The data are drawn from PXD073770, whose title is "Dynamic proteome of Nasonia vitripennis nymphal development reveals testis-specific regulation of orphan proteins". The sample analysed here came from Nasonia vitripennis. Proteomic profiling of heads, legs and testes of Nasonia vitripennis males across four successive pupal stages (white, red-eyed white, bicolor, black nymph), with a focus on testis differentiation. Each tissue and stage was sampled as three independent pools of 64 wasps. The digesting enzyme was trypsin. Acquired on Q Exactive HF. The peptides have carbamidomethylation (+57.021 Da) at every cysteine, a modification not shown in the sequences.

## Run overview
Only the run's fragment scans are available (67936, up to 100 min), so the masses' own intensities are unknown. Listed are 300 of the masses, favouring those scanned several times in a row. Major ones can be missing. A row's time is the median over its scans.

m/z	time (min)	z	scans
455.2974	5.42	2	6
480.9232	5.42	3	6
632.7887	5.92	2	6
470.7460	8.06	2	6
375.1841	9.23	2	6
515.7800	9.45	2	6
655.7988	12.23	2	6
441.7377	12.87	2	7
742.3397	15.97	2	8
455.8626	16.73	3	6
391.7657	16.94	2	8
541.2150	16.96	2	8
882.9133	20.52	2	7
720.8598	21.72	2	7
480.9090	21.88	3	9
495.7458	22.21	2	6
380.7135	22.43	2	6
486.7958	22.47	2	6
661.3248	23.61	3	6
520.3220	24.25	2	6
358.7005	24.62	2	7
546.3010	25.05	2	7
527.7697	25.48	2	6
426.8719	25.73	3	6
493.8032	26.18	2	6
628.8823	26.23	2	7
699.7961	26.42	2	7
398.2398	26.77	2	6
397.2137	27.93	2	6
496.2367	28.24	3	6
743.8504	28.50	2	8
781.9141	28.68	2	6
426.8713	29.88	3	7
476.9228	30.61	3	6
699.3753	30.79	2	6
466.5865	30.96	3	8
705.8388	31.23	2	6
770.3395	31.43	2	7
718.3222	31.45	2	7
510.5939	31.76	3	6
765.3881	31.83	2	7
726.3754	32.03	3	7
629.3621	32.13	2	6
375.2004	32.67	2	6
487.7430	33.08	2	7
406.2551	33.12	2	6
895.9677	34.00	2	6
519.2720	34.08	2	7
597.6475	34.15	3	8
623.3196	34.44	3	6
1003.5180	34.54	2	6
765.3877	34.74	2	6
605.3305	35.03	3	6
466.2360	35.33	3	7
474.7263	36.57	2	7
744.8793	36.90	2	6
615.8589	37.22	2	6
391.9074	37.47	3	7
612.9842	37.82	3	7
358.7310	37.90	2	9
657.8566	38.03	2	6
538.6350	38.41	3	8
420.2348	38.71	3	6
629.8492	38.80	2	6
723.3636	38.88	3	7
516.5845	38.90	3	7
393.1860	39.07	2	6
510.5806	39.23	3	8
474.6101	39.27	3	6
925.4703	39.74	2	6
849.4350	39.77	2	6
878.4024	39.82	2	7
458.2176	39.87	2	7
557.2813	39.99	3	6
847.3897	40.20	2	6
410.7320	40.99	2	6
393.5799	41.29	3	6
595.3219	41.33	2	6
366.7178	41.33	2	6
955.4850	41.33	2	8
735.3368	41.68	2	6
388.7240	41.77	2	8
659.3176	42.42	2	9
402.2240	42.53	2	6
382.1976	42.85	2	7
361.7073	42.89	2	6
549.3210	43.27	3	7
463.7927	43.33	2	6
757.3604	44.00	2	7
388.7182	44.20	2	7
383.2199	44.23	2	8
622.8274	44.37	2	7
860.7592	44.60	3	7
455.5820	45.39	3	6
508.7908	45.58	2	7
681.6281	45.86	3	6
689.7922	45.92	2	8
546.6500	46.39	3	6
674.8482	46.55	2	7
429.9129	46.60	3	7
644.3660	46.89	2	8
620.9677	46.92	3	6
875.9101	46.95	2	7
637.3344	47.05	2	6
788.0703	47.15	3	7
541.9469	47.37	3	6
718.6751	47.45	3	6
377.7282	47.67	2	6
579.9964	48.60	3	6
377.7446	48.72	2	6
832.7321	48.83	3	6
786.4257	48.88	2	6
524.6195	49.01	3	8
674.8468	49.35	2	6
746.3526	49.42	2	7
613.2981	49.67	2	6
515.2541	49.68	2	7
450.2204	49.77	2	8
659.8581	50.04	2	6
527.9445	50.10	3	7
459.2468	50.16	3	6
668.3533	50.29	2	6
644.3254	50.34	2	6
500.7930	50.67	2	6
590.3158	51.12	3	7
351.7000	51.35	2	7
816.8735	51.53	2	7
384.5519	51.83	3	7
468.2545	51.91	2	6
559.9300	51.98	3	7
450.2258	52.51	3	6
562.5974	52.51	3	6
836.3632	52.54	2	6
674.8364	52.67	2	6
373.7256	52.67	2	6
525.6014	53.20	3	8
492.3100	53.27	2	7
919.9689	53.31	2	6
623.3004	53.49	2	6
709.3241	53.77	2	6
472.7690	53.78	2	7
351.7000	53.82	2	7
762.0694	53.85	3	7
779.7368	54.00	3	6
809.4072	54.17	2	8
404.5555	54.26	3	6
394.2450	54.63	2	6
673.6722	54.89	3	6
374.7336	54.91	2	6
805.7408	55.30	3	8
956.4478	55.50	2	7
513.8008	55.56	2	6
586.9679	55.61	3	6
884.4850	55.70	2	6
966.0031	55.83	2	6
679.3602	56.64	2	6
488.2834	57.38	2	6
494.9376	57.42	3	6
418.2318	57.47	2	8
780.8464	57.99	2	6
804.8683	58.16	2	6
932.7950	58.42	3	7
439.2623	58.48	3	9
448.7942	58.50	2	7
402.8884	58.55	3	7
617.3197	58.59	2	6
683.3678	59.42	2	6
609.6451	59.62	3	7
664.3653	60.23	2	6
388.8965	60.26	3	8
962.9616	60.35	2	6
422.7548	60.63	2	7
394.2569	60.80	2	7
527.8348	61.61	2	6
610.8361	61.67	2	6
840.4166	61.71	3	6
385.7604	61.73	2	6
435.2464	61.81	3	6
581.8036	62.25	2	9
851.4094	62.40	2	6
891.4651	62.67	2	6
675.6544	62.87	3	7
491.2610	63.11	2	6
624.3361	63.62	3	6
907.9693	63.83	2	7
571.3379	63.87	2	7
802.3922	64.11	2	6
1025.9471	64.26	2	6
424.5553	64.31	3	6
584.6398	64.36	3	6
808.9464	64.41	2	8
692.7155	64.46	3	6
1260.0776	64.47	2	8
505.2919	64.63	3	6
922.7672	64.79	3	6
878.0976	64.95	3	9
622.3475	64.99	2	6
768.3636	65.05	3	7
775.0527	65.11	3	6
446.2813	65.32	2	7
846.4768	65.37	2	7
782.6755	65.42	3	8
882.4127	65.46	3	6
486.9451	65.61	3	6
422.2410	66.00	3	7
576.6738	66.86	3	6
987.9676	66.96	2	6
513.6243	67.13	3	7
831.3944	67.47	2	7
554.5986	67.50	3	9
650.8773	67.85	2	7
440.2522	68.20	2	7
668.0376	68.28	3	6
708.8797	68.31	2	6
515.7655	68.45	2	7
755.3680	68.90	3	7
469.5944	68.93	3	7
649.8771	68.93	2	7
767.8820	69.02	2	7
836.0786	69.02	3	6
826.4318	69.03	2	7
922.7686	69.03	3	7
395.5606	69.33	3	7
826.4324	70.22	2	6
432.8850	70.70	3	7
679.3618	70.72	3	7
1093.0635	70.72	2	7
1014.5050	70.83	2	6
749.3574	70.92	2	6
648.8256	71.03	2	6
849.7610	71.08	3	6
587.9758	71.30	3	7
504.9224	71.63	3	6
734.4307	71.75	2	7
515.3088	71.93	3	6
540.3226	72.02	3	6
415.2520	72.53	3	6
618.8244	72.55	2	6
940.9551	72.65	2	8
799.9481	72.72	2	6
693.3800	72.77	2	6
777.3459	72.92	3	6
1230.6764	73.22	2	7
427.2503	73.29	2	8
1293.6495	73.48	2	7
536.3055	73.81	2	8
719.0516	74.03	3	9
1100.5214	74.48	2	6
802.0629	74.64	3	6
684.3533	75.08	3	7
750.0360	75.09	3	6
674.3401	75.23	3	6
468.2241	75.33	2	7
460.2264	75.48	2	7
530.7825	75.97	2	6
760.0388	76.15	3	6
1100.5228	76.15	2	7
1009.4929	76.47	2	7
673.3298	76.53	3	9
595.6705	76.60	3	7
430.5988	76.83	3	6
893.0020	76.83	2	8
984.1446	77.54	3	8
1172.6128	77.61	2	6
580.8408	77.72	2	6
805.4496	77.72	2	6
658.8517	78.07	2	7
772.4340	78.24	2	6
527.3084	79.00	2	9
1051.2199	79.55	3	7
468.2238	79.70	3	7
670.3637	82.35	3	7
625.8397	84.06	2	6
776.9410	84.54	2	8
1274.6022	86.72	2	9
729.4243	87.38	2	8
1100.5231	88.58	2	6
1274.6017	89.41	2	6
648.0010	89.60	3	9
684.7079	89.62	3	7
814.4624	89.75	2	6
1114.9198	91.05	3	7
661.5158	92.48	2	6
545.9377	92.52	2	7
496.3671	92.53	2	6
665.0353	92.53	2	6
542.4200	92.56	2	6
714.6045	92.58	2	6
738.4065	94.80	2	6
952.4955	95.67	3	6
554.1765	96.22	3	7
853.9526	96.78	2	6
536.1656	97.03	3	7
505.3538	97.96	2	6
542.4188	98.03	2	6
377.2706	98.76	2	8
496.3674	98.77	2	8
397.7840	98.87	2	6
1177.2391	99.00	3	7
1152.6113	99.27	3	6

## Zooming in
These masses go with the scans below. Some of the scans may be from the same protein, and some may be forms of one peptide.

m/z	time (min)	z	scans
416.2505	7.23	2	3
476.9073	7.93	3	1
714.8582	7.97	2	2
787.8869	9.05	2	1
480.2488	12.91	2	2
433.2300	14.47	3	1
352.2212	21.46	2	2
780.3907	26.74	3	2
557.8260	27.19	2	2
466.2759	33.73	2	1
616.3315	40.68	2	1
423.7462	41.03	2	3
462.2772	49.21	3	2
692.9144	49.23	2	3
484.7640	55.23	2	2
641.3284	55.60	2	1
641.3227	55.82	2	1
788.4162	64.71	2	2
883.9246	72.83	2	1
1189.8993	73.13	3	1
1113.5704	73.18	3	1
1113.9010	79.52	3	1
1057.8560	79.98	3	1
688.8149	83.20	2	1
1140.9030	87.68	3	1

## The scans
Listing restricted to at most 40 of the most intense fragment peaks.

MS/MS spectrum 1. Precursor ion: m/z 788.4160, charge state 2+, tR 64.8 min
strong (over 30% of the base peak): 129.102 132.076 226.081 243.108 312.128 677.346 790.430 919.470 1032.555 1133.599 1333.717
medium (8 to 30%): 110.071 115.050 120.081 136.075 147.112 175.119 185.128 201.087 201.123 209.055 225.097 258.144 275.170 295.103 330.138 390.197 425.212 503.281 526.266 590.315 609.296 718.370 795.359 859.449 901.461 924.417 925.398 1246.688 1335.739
Suggested sequence: NQSLTIELSSLNEK 0.99
Protein: Intersectin-1 (A0A7M7IV26)
Peak annotations:
y1 +K	147.112
y3 +NE	390.197
y4 +L	503.281
y5 +S	590.315
y6 +S	677.346
y7 +L	790.430
y8 +E	919.470
y9 +I	1032.555
y10 +T	1133.599
y11 +L	1246.688
y12 +S	1333.717
b2 +NQ	243.108
b3 +S	330.138
y1-H2O	129.102
y2-H2O	258.144
y8-H2O	901.461
b2-H2O	225.097
b2-NH3	226.081
b3-H2O	312.128
b4-H2O	425.212
int(SL)	201.123

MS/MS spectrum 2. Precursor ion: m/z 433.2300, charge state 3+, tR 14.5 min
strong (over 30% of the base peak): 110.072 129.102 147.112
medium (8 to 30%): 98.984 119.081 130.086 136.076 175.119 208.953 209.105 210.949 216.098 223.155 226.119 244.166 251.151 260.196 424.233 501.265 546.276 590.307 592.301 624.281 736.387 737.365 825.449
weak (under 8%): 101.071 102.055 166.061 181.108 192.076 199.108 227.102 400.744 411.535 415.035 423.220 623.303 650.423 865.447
Suggested sequence: TQDKPQVPQEK 0.90
Protein: Intersectin-1 (A0A7M7IV26)
Peak annotations:
y1 +K	147.112
y4 +PQE	501.265
y7 +PQV	825.449
y1-H2O	129.102
y1-NH3	130.086
y10-NH3++	590.307
immonium Q	101.071
immonium E	102.055

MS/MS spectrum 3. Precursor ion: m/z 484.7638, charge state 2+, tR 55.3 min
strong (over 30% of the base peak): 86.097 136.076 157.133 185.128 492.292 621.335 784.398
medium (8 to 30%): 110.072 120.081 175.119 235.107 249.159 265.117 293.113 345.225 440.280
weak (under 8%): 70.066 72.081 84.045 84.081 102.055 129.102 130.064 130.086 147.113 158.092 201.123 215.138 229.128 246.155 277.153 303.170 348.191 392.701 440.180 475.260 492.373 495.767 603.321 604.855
Suggested sequence: ALYEFVAR 0.99
Protein: Intersectin-1 (A0A7M7IV26)
Peak annotations:
y1 +R	175.119
y2 +A	246.155
y3 +V	345.225
y4 +F	492.292
y5 +E	621.335
y6 +Y	784.398
y6++	392.701
b2 +AL	185.128
b3 +Y	348.191
y1-NH3	158.092
y2-NH3	229.128
y5-H2O	603.321
a2	157.133
int(LY-CO)	249.159
int(YE-CO)	265.117
int(LY)	277.153
int(YE)	293.113
int(YEF)	440.180
immonium V	72.081
immonium E-H2O	84.045
immonium L/I	86.097
immonium E	102.055
immonium F	120.081
immonium Y	136.076

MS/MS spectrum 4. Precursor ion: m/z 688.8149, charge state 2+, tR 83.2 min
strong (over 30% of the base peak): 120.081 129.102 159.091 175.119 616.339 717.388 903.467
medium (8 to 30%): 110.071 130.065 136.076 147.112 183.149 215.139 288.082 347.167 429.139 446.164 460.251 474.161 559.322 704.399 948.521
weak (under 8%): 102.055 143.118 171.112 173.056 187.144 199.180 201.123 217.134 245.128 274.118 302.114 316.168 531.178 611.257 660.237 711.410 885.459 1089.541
Suggested sequence: DGDWWTGVIGDR 0.99
Protein: Intersectin-1 (A0A7M7IV26)
Peak annotations:
y1 +R	175.119
y3 +GD	347.167
y4 +I	460.251
y5 +V	559.322
y6 +G	616.339
y7 +T	717.388
y8 +W	903.467
y9 +W	1089.541
b2 +DG	173.056
b3 +D	288.082
b4 +W	474.161
b5 +W	660.237
y8-H2O	885.459
a4	446.164
int(IG-CO)	143.118
int(IG)	171.112
int(DW-CO)	274.118
int(DW)	302.114
immonium W	159.091

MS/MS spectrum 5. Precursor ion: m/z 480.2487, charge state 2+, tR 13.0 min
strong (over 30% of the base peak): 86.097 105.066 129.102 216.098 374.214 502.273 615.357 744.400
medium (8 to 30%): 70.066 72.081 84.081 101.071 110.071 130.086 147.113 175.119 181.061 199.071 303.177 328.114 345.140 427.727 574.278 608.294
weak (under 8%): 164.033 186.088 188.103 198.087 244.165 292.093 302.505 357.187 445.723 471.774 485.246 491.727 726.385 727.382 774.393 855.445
Suggested sequence: SQELQAQR 0.99
Protein: Intersectin-1 (A0A7M7IV26)
Peak annotations:
y1 +R	175.119
y2 +Q	303.177
y3 +A	374.214
y4 +Q	502.273
y5 +L	615.357
y6 +E	744.400
b2 +SQ	216.098
b3 +E	345.140
y3-NH3	357.187
y4-NH3	485.246
y6-H2O	726.385
y7-H2O++	427.727
b2-H2O	198.087
b2-NH3	199.071
b3-NH3	328.114
a2	188.103
immonium L/I	86.097
immonium Q	101.071

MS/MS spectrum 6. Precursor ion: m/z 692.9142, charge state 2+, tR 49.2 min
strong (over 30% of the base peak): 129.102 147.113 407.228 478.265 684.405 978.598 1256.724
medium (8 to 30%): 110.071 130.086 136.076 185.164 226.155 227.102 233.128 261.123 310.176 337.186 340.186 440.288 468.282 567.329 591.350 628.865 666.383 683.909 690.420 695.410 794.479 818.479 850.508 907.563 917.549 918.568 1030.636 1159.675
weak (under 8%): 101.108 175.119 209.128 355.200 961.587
Suggested sequence: KPEIVQVIAPYK 0.99
Protein: Intersectin-1 (A0A7M7IV26)
Peak annotations:
y1 +K	147.113
y2 +Y	310.176
y3 +P	407.228
y4 +A	478.265
y5 +I	591.350
y6 +V	690.420
y7 +Q	818.479
y8 +V	917.549
y9 +I	1030.636
y10 +E	1159.675
y11 +P	1256.724
y11++	628.865
b2 +KP	226.155
b3 +E	355.200
b4 +I	468.282
b6 +VQ	695.410
b7 +V	794.479
b8 +I	907.563
b9 +A	978.598
y1-H2O	129.102
y1-NH3	130.086
b2-NH3	209.128
b3-H2O	337.186
a1	101.108
a4	440.288
prec-H2O++	683.909
prec-NH3++	684.405
int(PE)	227.102
int(PY-CO)	233.128
int(PY)	261.123
int(PEI)	340.186
int(PEIVQV)	666.383
immonium Y	136.076

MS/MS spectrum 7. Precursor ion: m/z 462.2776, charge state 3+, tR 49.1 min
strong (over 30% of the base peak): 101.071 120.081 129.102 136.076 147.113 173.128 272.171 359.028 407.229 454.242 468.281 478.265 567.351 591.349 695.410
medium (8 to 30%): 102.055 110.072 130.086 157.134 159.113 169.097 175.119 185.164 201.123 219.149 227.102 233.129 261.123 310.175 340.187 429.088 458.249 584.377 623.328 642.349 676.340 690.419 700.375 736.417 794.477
Same neutral mass as scan 6, at another charge and at about the same time. Recurring here: scan 6's b6, b7, y1, y2, y3, y4, y5 and y6.
Suggested sequence: KPEIVQVIAPYK 0.99
Protein: Intersectin-1 (A0A7M7IV26)
Peak annotations:
y1 +K	147.113
y2 +Y	310.175
y3 +P	407.229
y4 +A	478.265
y5 +I	591.349
y6 +V	690.419
b4	468.281
b5 +V	567.351
b6 +Q	695.410
b7 +V	794.477
y1-H2O	129.102
y1-NH3	130.086
b3-H2O++	169.097
int(PE)	227.102
int(PY-CO)	233.129
int(PY)	261.123
int(PEI)	340.187
immonium Q	101.071
immonium E	102.055
immonium Y	136.076

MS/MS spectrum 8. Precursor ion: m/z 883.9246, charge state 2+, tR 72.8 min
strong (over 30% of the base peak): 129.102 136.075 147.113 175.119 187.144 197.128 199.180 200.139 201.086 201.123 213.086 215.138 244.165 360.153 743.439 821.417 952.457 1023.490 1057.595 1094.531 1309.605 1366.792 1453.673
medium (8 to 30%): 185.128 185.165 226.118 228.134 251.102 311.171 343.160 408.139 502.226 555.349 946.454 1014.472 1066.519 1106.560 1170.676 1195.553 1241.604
Suggested sequence: AELPDFAAMSAQQYPK 0.99
Protein: Intersectin-1 (A0A7M7IV26)
Peak annotations:
y1 +K	147.113
y2 +P	244.165
y7	821.417
y8 +M	952.457
y9 +A	1023.490
y10 +A	1094.531
y11 +F	1241.604
y13 +PD	1453.673
b2 +AE	201.086
y1-H2O	129.102
int(PDF)	360.153
int(PDFAA)	502.226
immonium Y	136.075

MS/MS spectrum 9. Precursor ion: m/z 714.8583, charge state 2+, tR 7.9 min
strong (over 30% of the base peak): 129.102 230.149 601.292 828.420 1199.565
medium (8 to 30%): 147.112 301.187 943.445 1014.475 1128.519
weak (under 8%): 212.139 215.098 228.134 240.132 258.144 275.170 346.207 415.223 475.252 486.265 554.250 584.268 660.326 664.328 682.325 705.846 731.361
Suggested sequence: TKANADPAGQEAQK 0.99
Protein: Intersectin-1 (A0A7M7IV26)
Peak annotations:
y1 +K	147.112
y2 +Q	275.170
y3 +A	346.207
y4 +E	475.252
y6 +GQ	660.326
y7 +A	731.361
y8 +P	828.420
y9 +D	943.445
y10 +A	1014.475
y11 +N	1128.519
y12 +A	1199.565
y13++ +K	664.328
b2 +TK	230.149
b3 +A	301.187
b4 +N	415.223
b5 +A	486.265
b6 +D	601.292
y1-H2O	129.102
y2-NH3	258.144
b2-H2O	212.139
b6-NH3	584.268
prec-H2O++	705.846
int(PAGQEA)	554.250

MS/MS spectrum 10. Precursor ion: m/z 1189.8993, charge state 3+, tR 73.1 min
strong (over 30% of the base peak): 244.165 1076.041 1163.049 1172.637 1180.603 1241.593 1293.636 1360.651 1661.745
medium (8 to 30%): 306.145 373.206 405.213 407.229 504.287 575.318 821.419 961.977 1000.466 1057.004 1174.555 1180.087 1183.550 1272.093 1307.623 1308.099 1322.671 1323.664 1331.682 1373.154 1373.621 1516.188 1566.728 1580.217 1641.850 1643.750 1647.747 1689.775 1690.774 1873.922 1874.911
Suggested sequence: TIEQLEEERAEAEDRAELPDFAAMSAQQYPK selected as M+2 0.90
Protein: Intersectin-1 (A0A7M7IV26)
Peak annotations:
y2 +PK	244.165
y3 +Y	407.229
y7	821.419
y11	1241.593
y17++	961.977
b14	1643.750
b17++ +RAE	1000.466
b18++ +L	1057.004
b20++ +PD	1163.049
b22++ +FA	1272.093
b23++ +A	1307.623
b24++ +M	1373.154
b27++ +SAQ	1516.188
b28++ +Q	1580.217
b29++ +Y	1661.745
prec-NH3+++	1183.550

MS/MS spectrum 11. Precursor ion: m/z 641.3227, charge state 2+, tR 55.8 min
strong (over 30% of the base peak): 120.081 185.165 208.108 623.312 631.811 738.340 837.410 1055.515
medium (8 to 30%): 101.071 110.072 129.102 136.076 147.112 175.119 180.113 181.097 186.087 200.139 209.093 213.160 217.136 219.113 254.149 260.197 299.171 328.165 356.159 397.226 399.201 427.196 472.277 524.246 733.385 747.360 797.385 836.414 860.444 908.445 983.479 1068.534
Suggested sequence: QPFAVDVGYER selected as M+1 0.90
Protein: Actin-related protein 3 (100124233, A0A7M7HC94)
Peak annotations:
y1 +R	175.119
y4 +GYE	524.246
y5 +V	623.312
y6 +D	738.340
y7 +V	837.410
y8 +A	908.445
y9 +F	1055.515
b2-H2O	208.108
b2-NH3	209.093
b3-NH3	356.159
b4-NH3	427.196
b8-NH3	797.385
a1	101.071
prec-H2O++	631.811
int(FA)	219.113
immonium F	120.081
immonium Y	136.076

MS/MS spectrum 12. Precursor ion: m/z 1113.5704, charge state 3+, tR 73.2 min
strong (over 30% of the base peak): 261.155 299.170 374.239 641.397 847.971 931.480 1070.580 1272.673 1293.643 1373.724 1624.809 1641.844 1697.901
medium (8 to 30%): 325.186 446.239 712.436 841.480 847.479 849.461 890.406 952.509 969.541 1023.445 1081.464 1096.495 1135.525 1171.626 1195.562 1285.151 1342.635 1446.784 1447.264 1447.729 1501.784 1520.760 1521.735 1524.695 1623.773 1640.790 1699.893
Suggested sequence: QGIFPSNYVEKYDVPVQTTTTQEAPAVINK selected as M+1 0.95 or QGIFPSN(+0.98)YVEKYDVPVQTTTTQEAPAVINK 0.05
Protein: Intersectin-1 (A0A7M7IV26)
Peak annotations, taking the likeliest candidate:
y2 +NK	261.155
y3 +I	374.239
y6 +PAV	641.397
y7 +A	712.436
y8 +E	841.480
y9 +Q	969.541
y10 +T	1070.580
y11 +T	1171.626
y12 +T	1272.673
y13 +T	1373.724
y14 +Q	1501.784
y16 +PV	1697.901
y16++	849.461
b3 +QGI	299.170
b4 +F	446.239
b14	1640.790
y9-NH3	952.509
b8-NH3	890.406
b13-NH3	1524.695
b14-NH3	1623.773
int(PVQ)	325.186

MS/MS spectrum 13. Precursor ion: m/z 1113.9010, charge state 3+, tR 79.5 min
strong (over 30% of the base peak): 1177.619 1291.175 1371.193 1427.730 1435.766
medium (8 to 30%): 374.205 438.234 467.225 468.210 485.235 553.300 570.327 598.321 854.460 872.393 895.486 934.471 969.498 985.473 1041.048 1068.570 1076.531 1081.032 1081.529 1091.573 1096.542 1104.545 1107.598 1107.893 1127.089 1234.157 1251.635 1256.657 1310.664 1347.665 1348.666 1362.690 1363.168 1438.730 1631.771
Suggested sequence: LGEGQLCNITATTLYQYRPTLEQHLSFGK selected as M+1 0.90
Protein: Intersectin-1 (A0A7M7IV26)
Peak annotations:
y4	438.234
y11	1256.657
y17++	1041.048
y18++ +T	1091.573
y19++ +A	1127.089
y20++ +T	1177.619
y21++ +I	1234.157
y22++ +N	1291.175
y23++ +C	1371.193
y24++ +L	1427.730
b5	485.235
b6 +L	598.321
b8 +CN	872.393
b9 +I	985.473
y23-NH3++	1362.690
b5-H2O	467.225
b5-NH3	468.210
b19-H2O++	1081.529
a6	570.327
prec-NH3+++	1107.893

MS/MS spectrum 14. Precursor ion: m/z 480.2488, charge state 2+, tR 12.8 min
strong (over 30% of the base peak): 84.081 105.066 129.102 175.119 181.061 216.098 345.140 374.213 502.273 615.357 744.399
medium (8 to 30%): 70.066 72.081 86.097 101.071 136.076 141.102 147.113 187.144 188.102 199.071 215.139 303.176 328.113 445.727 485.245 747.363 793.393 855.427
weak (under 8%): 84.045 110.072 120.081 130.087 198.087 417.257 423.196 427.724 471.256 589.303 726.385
Same precursor as scan 5 and at about the same time. Shared peaks include that scan's b2, b3, y1, y2, y3, y4, y5 and y6.
Suggested sequence: SQELQAQR 0.99
Protein: Intersectin-1 (A0A7M7IV26)
Peak annotations:
y1 +R	175.119
y2 +Q	303.176
y3 +A	374.213
y4 +Q	502.273
y5 +L	615.357
y6 +E	744.399
b2 +SQ	216.098
b3 +E	345.140
y4-NH3	485.245
y6-H2O	726.385
y7-NH3	855.427
y7-H2O++	427.724
b2-H2O	198.087
b2-NH3	199.071
b3-NH3	328.113
a2	188.102
immonium E-H2O	84.045
immonium L/I	86.097
immonium Q	101.071

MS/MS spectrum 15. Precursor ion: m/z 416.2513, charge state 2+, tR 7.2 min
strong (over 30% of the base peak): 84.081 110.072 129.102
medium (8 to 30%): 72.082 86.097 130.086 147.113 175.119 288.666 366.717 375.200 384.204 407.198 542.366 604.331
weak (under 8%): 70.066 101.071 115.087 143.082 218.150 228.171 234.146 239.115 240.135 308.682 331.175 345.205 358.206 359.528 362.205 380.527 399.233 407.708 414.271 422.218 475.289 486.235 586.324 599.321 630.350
Suggested sequence: VKELSQK 0.99
Protein: Intersectin-1 (A0A7M7IV26)
Peak annotations:
y1 +K	147.113
y3 +SQ	362.205
y4 +L	475.289
y5 +E	604.331
y6++ +K	366.717
b2 +VK	228.171
y1-H2O	129.102
y1-NH3	130.086
y5-H2O	586.324
y6-NH3++	358.206
immonium V	72.082
immonium K-NH3	84.081
immonium L/I	86.097
immonium Q	101.071

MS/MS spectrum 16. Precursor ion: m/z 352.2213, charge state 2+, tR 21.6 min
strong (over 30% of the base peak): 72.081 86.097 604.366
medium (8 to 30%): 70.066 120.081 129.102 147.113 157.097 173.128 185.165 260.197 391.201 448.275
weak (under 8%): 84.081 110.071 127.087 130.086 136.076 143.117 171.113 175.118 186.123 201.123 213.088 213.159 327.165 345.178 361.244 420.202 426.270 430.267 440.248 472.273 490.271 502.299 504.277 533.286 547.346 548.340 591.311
Suggested sequence: VGVSTIK 0.99
Protein: Intersectin-1 (A0A7M7IV26)
Peak annotations:
y1 +K	147.113
y2 +I	260.197
y3 +T	361.244
y4 +S	448.275
y5 +V	547.346
y6 +G	604.366
b2 +VG	157.097
y1-NH3	130.086
y4-H2O	430.267
a2	129.102
int(GVST)	345.178
immonium V	72.081
immonium K-NH3	84.081
immonium L/I	86.097

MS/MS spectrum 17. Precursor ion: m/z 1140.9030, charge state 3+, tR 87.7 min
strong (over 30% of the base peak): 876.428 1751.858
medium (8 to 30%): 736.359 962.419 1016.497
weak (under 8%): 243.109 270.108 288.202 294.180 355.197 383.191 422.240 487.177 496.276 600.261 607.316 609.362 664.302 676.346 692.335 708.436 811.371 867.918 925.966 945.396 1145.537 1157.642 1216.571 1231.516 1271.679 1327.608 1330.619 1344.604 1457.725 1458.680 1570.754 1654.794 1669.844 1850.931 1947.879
Suggested sequence: NQDEISFQPGDIIIVPPVQNAEPGWMAGEIR 0.99
Protein: Intersectin-1 (A0A7M7IV26)
Peak annotations:
y2 +IR	288.202
y6	676.346
y9 +PGW	1016.497
y10 +E	1145.537
y11 +A	1216.571
y12 +N	1330.619
y13 +Q	1458.680
y15 +PV	1654.794
y16 +P	1751.858
y16++	876.428
y17 +V	1850.931
y17++	925.966
b2 +NQ	243.109
b4 +DE	487.177
b5 +I	600.261
b8 +SFQ	962.419
b11 +PGD	1231.516
b12 +I	1344.604
b14 +II	1570.754
b15 +V	1669.844
y16-NH3++	867.918
b8-NH3	945.396
int(PGD)	270.108
int(VPP)	294.180
int(PGDI)	383.191
int(PPVQ)	422.240
int(PGDII)	496.276
int(PPVQNA)	607.316
int(PGDIII)	609.362

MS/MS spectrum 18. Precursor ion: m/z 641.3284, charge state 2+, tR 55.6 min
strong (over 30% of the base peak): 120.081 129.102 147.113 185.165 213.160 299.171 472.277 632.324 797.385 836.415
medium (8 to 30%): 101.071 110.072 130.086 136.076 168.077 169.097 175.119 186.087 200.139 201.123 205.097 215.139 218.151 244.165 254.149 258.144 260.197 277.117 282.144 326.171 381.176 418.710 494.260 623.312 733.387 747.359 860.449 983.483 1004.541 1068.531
Suggested sequence: QGIFPSNYVEK 0.90
Protein: Intersectin-1 (A0A7M7IV26)
Peak annotations:
y1 +K	147.113
y7	836.415
y7++	418.710
y8 +F	983.483
b2 +QG	186.087
b3 +I	299.171
y1-H2O	129.102
y1-NH3	130.086
y2-H2O	258.144
b2-H2O	168.077
b3-NH3	282.144
a1	101.071
prec-H2O++	632.324
immonium F	120.081
immonium Y	136.076

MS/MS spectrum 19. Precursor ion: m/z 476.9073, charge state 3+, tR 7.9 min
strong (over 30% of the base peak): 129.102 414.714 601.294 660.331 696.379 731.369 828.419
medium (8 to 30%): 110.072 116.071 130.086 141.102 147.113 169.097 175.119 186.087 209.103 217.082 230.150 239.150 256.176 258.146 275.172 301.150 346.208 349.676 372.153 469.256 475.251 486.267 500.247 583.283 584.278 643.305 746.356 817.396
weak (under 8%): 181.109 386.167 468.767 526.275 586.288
Same neutral mass as scan 9, in a different charge state and at about the same time. The peaks in common include that scan's b6, y1, y2, y3, y4, y6, y7 and y8.
Suggested sequence: TKANADPAGQEAQK 0.99
Protein: Intersectin-1 (A0A7M7IV26)
Peak annotations:
y1 +K	147.113
y2 +Q	275.172
y3 +A	346.208
y4 +E	475.251
y6 +GQ	660.331
y7 +A	731.369
y8 +P	828.419
y8++	414.714
b2 +TK	230.150
b5 +ANA	486.267
b6 +D	601.294
b6++	301.150
b7++ +P	349.676
y1-H2O	129.102
y1-NH3	130.086
y2-NH3	258.146
y5-NH3	586.288
y6-NH3	643.305
b6-H2O	583.283
int(PA-CO)	141.102
int(PA)	169.097
int(AN)	186.087
int(ANAD)	372.153
int(AGQE)	386.167

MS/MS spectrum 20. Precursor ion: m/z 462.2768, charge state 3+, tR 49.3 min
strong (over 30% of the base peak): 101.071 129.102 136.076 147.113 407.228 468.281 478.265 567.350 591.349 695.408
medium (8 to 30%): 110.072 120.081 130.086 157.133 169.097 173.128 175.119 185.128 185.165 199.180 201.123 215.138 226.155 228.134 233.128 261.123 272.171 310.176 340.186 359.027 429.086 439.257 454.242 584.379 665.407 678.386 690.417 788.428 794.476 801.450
Same precursor as scan 7 and at about the same time. Shared peaks include scan 7's b6, b7, y1, y2, y3, y4, y5 and y6.
Suggested sequence: KPEIVQVIAPYK 0.99
Protein: Intersectin-1 (A0A7M7IV26)
Peak annotations:
y1 +K	147.113
y2 +Y	310.176
y3 +P	407.228
y4 +A	478.265
y5 +I	591.349
y6 +V	690.417
b2 +KP	226.155
b4 +EI	468.281
b5 +V	567.350
b6 +Q	695.408
b7 +V	794.476
y1-H2O	129.102
y1-NH3	130.086
y7-NH3	801.450
b3-H2O++	169.097
b6-NH3	678.386
int(IA-CO)	157.133
int(IA)	185.128
int(VQ)	228.134
int(PY-CO)	233.128
int(PY)	261.123
int(PEI)	340.186
int(PEIV)	439.257
immonium Q	101.071
immonium Y	136.076

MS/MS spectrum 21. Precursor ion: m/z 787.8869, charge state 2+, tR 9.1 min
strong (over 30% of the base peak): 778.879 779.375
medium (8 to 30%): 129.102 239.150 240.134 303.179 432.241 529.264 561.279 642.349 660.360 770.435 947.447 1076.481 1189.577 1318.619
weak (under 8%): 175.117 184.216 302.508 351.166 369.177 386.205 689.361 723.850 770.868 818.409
Suggested sequence: QKEIEEEKEEQR 0.99
Protein: Intersectin-1 (A0A7M7IV26)
Peak annotations:
y1 +R	175.117
y2 +Q	303.179
y5 +KEE	689.361
y6 +E	818.409
y7 +E	947.447
y8 +E	1076.481
y9 +I	1189.577
y10 +E	1318.619
b3 +QKE	386.205
b2-H2O	239.150
b2-NH3	240.134
b3-NH3	369.177
prec-H2O++	778.879
prec-NH3++	779.375

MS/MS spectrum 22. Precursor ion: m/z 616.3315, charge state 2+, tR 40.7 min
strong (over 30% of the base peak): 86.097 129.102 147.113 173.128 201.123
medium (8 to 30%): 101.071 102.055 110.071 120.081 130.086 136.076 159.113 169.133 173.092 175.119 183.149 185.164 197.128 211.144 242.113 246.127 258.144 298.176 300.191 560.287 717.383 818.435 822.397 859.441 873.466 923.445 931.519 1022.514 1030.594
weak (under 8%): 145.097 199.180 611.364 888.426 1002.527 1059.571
Suggested sequence: ATSVEQLDLQK 0.90
Protein: Intersectin-1 (A0A7M7IV26)
Peak annotations:
y1 +K	147.113
y7	873.466
y9 +SV	1059.571
b2 +AT	173.092
y1-H2O	129.102
y1-NH3	130.086
y2-NH3	258.144
b3-H2O	242.113
a2	145.097
immonium L/I	86.097
immonium Q	101.071
immonium E	102.055

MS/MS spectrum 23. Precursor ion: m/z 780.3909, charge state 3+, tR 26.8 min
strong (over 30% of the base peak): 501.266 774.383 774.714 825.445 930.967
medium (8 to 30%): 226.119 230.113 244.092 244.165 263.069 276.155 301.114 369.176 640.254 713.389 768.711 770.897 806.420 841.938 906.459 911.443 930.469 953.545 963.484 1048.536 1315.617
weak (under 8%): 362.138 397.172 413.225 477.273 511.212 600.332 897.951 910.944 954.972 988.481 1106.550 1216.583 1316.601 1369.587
Suggested sequence: QDGLNEAADKTQDKPQVPQEK 0.99
Protein: Intersectin-1 (A0A7M7IV26)
Peak annotations:
y2 +EK	276.155
y4 +PQ	501.266
y5 +V	600.332
y7 +PQ	825.445
y7++	413.225
y8 +K	953.545
y8++	477.273
y12++	713.389
y13++ +D	770.897
y14++ +A	806.420
y15++ +A	841.938
y16++ +E	906.459
y17++ +N	963.484
y19++ +GL	1048.536
b2 +QD	244.092
b3 +G	301.114
y16-NH3++	897.951
y17-NH3++	954.972
b4-NH3	397.172
b5-NH3	511.212
b6-NH3	640.254
b13-NH3	1369.587
b17-H2O++	910.944
prec-H2O+++	774.383
prec-NH3+++	774.714
int(PQ)	226.119
int(TQ)	230.113
b17-H2O++ isotope	911.443

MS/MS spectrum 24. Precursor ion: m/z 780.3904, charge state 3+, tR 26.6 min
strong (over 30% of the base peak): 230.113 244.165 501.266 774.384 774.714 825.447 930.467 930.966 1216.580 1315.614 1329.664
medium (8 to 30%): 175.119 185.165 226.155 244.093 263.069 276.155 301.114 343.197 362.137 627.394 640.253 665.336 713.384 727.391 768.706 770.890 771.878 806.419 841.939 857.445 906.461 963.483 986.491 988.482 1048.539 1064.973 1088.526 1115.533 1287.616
Same precursor as scan 23 and at about the same time. Shared peaks include scan 23's y4, y7, y12++, y14++, y15++, y16++, y17++ and y19++.
Suggested sequence: QDGLNEAADKTQDKPQVPQEK 0.99
Protein: Intersectin-1 (A0A7M7IV26)
Peak annotations:
y2 +EK	276.155
y4 +PQ	501.266
y7 +PQV	825.447
y12++	713.384
y14++ +AD	806.419
y15++ +A	841.939
y16++ +E	906.461
y17++ +N	963.483
y19++ +GL	1048.539
b2 +QD	244.093
b3 +G	301.114
b6-NH3	640.253
prec-H2O+++	774.384
prec-NH3+++	774.714
int(KP)	226.155
int(TQ)	230.113

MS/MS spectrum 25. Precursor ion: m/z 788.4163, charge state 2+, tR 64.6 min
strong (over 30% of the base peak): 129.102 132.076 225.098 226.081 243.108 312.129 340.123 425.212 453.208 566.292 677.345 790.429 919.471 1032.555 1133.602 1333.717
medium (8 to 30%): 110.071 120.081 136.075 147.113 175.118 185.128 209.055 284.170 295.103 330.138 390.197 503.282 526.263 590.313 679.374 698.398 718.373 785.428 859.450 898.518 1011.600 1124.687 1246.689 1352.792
Same precursor as scan 1 and at about the same time. Shared peaks include scan 1's y5, y6, y7, y8, y9, y10, y11 and y12.
Suggested sequence: NQSLTIELSSLNEK 0.99
Protein: Intersectin-1 (A0A7M7IV26)
Peak annotations:
y1 +K	147.113
y3 +NE	390.197
y4 +L	503.282
y5 +S	590.313
y6 +S	677.345
y7 +L	790.429
y8 +E	919.471
y9 +I	1032.555
y10 +T	1133.602
y11 +L	1246.689
y12 +S	1333.717
b2 +NQ	243.108
b3 +S	330.138
y1-H2O	129.102
b2-H2O	225.098
b2-NH3	226.081
b3-H2O	312.129
b4-H2O	425.212
b5-H2O	526.263
Further peaks fit a co-eluting peptide: SHDLLLISPFVAHK, charge 2, m/z 788.95; its peaks: y2 284.170, b3 340.123, b4 453.208, b5 566.292, b6 679.374, y6 698.398, y7 785.428, y8 898.518, y9 1011.600, y10 1124.687, y12 1352.792

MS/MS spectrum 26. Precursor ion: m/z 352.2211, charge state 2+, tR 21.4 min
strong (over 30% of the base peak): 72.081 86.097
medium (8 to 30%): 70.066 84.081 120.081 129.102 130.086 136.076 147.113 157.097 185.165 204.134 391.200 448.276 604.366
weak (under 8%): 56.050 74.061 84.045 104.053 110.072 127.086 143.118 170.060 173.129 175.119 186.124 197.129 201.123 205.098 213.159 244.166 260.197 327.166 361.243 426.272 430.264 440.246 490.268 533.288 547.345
Same precursor as scan 16 and at about the same time. The peaks in common include scan 16's b2, y1, y2, y3, y4, y5 and y6.
Suggested sequence: VGVSTIK 0.99
Protein: Intersectin-1 (A0A7M7IV26)
Peak annotations:
y1 +K	147.113
y2 +I	260.197
y3 +T	361.243
y4 +S	448.276
y5 +V	547.345
y6 +G	604.366
b2 +VG	157.097
y1-NH3	130.086
y4-H2O	430.264
a2	129.102
immonium V	72.081
immonium T	74.061
immonium K-NH3	84.081
immonium L/I	86.097

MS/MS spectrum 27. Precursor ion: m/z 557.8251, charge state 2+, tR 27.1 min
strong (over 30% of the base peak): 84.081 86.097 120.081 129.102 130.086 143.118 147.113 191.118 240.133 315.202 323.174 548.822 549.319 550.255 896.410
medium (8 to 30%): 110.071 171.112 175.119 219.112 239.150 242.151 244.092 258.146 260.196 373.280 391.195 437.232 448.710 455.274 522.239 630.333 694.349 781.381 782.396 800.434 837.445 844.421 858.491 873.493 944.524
Suggested sequence: QKEQDILLK 0.99
Protein: Intersectin-1 (A0A7M7IV26)
Peak annotations:
y1 +K	147.113
y2 +L	260.196
y3 +L	373.280
y7	858.491
y1-H2O	129.102
y1-NH3	130.086
b2-H2O	239.150
b2-NH3	240.133
b7-H2O	837.445
prec-H2O++	548.822
prec-NH3++	549.319
immonium K-NH3	84.081
immonium L/I	86.097

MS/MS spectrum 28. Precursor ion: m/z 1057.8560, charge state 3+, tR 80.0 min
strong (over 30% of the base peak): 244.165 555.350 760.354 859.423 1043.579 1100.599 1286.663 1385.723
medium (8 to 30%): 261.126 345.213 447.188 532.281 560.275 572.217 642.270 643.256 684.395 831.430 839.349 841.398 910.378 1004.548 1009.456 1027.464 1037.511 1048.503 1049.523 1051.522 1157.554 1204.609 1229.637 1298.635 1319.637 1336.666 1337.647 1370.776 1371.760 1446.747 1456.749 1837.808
Suggested sequence: M(+15.99)LEGIAEVPENVSDAGSAVGEGPYVEPITPK 0.99
Protein: Intersectin-1 (A0A7M7IV26)
Peak annotations:
y2 +PK	244.165
y3 +T	345.213
y5 +PI	555.350
y6 +E	684.395
y9 +PYV	1043.579
y10 +G	1100.599
y11 +E	1229.637
y12 +G	1286.663
y13 +V	1385.723
b2 +M(+15.99)L	261.126
b4 +EG	447.188
b5 +I	560.275
b7 +AE	760.354
b8 +V	859.423
b12	1298.635
a5	532.281
a8	831.430
int(PENVSD)	642.270

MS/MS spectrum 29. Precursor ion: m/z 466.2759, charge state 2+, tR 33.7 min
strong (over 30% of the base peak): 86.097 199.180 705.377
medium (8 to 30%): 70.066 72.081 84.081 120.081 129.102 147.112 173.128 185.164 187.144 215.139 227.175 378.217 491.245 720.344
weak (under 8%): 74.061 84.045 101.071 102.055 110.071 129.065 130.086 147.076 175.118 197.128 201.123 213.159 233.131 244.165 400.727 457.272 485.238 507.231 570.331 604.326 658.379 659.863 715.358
Suggested sequence: LLTISQEK 0.99
Protein: Intersectin-1 (A0A7M7IV26)
Peak annotations:
y1 +K	147.112
y4 +SQE	491.245
y5 +I	604.326
y6 +T	705.377
b2 +LL	227.175
y1-H2O	129.102
y1-NH3	130.086
y7-H2O++	400.727
a2	199.180
prec-H2O++	457.272
int(IS-CO)	173.128
int(LT-CO)	187.144
int(LT-H2O)	197.128
int(IS)	201.123
int(LT)	215.139
immonium T	74.061
immonium E-H2O	84.045
immonium K-NH3	84.081
immonium L/I	86.097
immonium Q	101.071
immonium E	102.055

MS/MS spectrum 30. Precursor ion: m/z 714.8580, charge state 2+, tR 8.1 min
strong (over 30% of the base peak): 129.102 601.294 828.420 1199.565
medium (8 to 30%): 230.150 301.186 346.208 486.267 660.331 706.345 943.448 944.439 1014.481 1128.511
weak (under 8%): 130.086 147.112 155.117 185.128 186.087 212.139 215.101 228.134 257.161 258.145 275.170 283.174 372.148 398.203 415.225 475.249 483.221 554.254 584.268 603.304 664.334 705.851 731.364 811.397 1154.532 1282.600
The same precursor as scan 9 and at about the same time. Recurring here: scan 9's y6, y7, y8, y9, y10, y11, y12 and y13++.
Suggested sequence: TKANADPAGQEAQK 0.99
Protein: Intersectin-1 (A0A7M7IV26)
Peak annotations:
y1 +K	147.112
y2 +Q	275.170
y3 +A	346.208
y4 +E	475.249
y5 +Q	603.304
y6 +G	660.331
y7 +A	731.364
y8 +P	828.420
y9 +D	943.448
y10 +A	1014.481
y11 +N	1128.511
y12 +A	1199.565
y13++ +K	664.334
b2 +TK	230.150
b3 +A	301.186
b4 +N	415.225
b5 +A	486.267
b6 +D	601.294
b12	1154.532
b13 +Q	1282.600
y1-H2O	129.102
y1-NH3	130.086
y2-H2O	257.161
y2-NH3	258.145
y8-NH3	811.397
b2-H2O	212.139
b3-H2O	283.174
b4-NH3	398.203
b6-NH3	584.268
prec-H2O++	705.851
prec-NH3++	706.345
int(AN)	186.087
int(ANAD)	372.148
int(PAGQE)	483.221
int(PAGQEA)	554.254

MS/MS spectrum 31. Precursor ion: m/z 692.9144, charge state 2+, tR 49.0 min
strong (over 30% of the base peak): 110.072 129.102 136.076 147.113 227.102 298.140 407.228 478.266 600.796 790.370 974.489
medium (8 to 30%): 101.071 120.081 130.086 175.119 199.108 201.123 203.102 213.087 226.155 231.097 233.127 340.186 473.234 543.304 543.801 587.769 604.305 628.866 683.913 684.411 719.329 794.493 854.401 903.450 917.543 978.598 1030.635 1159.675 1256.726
Same precursor as scan 6 and at about the same time. The peaks in common include that scan's y1, y3, y4, y8, y9, y10, y11 and y11++.
Suggested sequence: KPEIVQVIAPYK 0.99
Protein: Intersectin-1 (A0A7M7IV26)
Peak annotations:
y1 +K	147.113
y3 +PY	407.228
y4 +A	478.266
y8	917.543
y9 +I	1030.635
y10 +E	1159.675
y11 +P	1256.726
y11++	628.866
b2 +KP	226.155
b9	978.598
y1-H2O	129.102
y1-NH3	130.086
prec-H2O++	683.913
int(PEI)	340.186
immonium Q	101.071
immonium Y	136.076

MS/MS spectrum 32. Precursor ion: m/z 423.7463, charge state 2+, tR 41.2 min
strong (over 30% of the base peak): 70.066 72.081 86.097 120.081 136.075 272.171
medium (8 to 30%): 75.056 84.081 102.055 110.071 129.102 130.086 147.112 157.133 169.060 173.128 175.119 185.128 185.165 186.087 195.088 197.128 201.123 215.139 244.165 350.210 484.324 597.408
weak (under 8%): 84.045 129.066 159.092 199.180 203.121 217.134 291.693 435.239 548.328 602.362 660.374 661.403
Suggested sequence: GQLIM(+15.99)IR 0.99
Protein: Intersectin-1 (A0A7M7IV26)
Peak annotations:
y1 +R	175.119
y3 +M(+15.99)I	435.239
y4 +I	548.328
y5 +L	661.403
b2 +GQ	186.087
y4-CH4SO	484.324
y5-CH4SO	597.408
b2-NH3	169.060
immonium Q-NH3	84.045
immonium L/I	86.097

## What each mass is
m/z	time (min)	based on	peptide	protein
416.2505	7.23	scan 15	VKELSQK	Intersectin-1 (A0A7M7IV26)
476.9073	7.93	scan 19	TKANADPAGQEAQK	Intersectin-1 (A0A7M7IV26)
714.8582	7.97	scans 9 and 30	TKANADPAGQEAQK	Intersectin-1 (A0A7M7IV26)
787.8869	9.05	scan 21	QKEIEEEKEEQR	Intersectin-1 (A0A7M7IV26)
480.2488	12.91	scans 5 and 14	SQELQAQR	Intersectin-1 (A0A7M7IV26)
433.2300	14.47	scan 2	TQDKPQVPQEK	Intersectin-1 (A0A7M7IV26)
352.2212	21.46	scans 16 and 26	VGVSTIK	Intersectin-1 (A0A7M7IV26)
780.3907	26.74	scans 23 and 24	QDGLNEAADKTQDKPQVPQEK	Intersectin-1 (A0A7M7IV26)
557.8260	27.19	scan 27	QKEQDILLK	Intersectin-1 (A0A7M7IV26)
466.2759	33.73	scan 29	LLTISQEK	Intersectin-1 (A0A7M7IV26)
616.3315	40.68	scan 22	ATSVEQLDLQK	Intersectin-1 (A0A7M7IV26)
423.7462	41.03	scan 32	GQLIM(+15.99)IR	Intersectin-1 (A0A7M7IV26)
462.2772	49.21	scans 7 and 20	KPEIVQVIAPYK	Intersectin-1 (A0A7M7IV26)
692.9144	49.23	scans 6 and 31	KPEIVQVIAPYK	Intersectin-1 (A0A7M7IV26)
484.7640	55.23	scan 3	ALYEFVAR	Intersectin-1 (A0A7M7IV26)
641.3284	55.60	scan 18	QGIFPSNYVEK	Intersectin-1 (A0A7M7IV26)
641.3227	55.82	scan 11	QPFAVDVGYER selected as M+1	Actin-related protein 3 (A0A7M7HC94)
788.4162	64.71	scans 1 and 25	NQSLTIELSSLNEK	Intersectin-1 (A0A7M7IV26)
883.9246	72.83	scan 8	AELPDFAAMSAQQYPK	Intersectin-1 (A0A7M7IV26)
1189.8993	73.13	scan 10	TIEQLEEERAEAEDRAELPDFAAMSAQQYPK selected as M+2	Intersectin-1 (A0A7M7IV26)
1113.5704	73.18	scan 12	QGIFPSNYVEKYDVPVQTTTTQEAPAVINK selected as M+1	Intersectin-1 (A0A7M7IV26)
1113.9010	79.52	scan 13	LGEGQLCNITATTLYQYRPTLEQHLSFGK selected as M+1	Intersectin-1 (A0A7M7IV26)
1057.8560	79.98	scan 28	M(+15.99)LEGIAEVPENVSDAGSAVGEGPYVEPITPK	Intersectin-1 (A0A7M7IV26)
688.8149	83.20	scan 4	DGDWWTGVIGDR	Intersectin-1 (A0A7M7IV26)
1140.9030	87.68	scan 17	NQDEISFQPGDIIIVPPVQNAEPGWMAGEIR	Intersectin-1 (A0A7M7IV26)

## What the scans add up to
- Scans 1, 2, 3, 4, 5, 6, 7, 8, 9, 10, 12, 13, 14, 15, 16, 17, 18, 19, 20, 21, 22, 23, 24, 25, 26, 27, 28, 29, 30, 31 and 32: 22 peptides of Intersectin-1 (A0A7M7IV26). These scans cover residues 586-597, 624-640, 645-665, 671-677, 708-715, 722-735, 855-893, 930-989, 1071-1164 and 1168-1197 of its 1848 residues.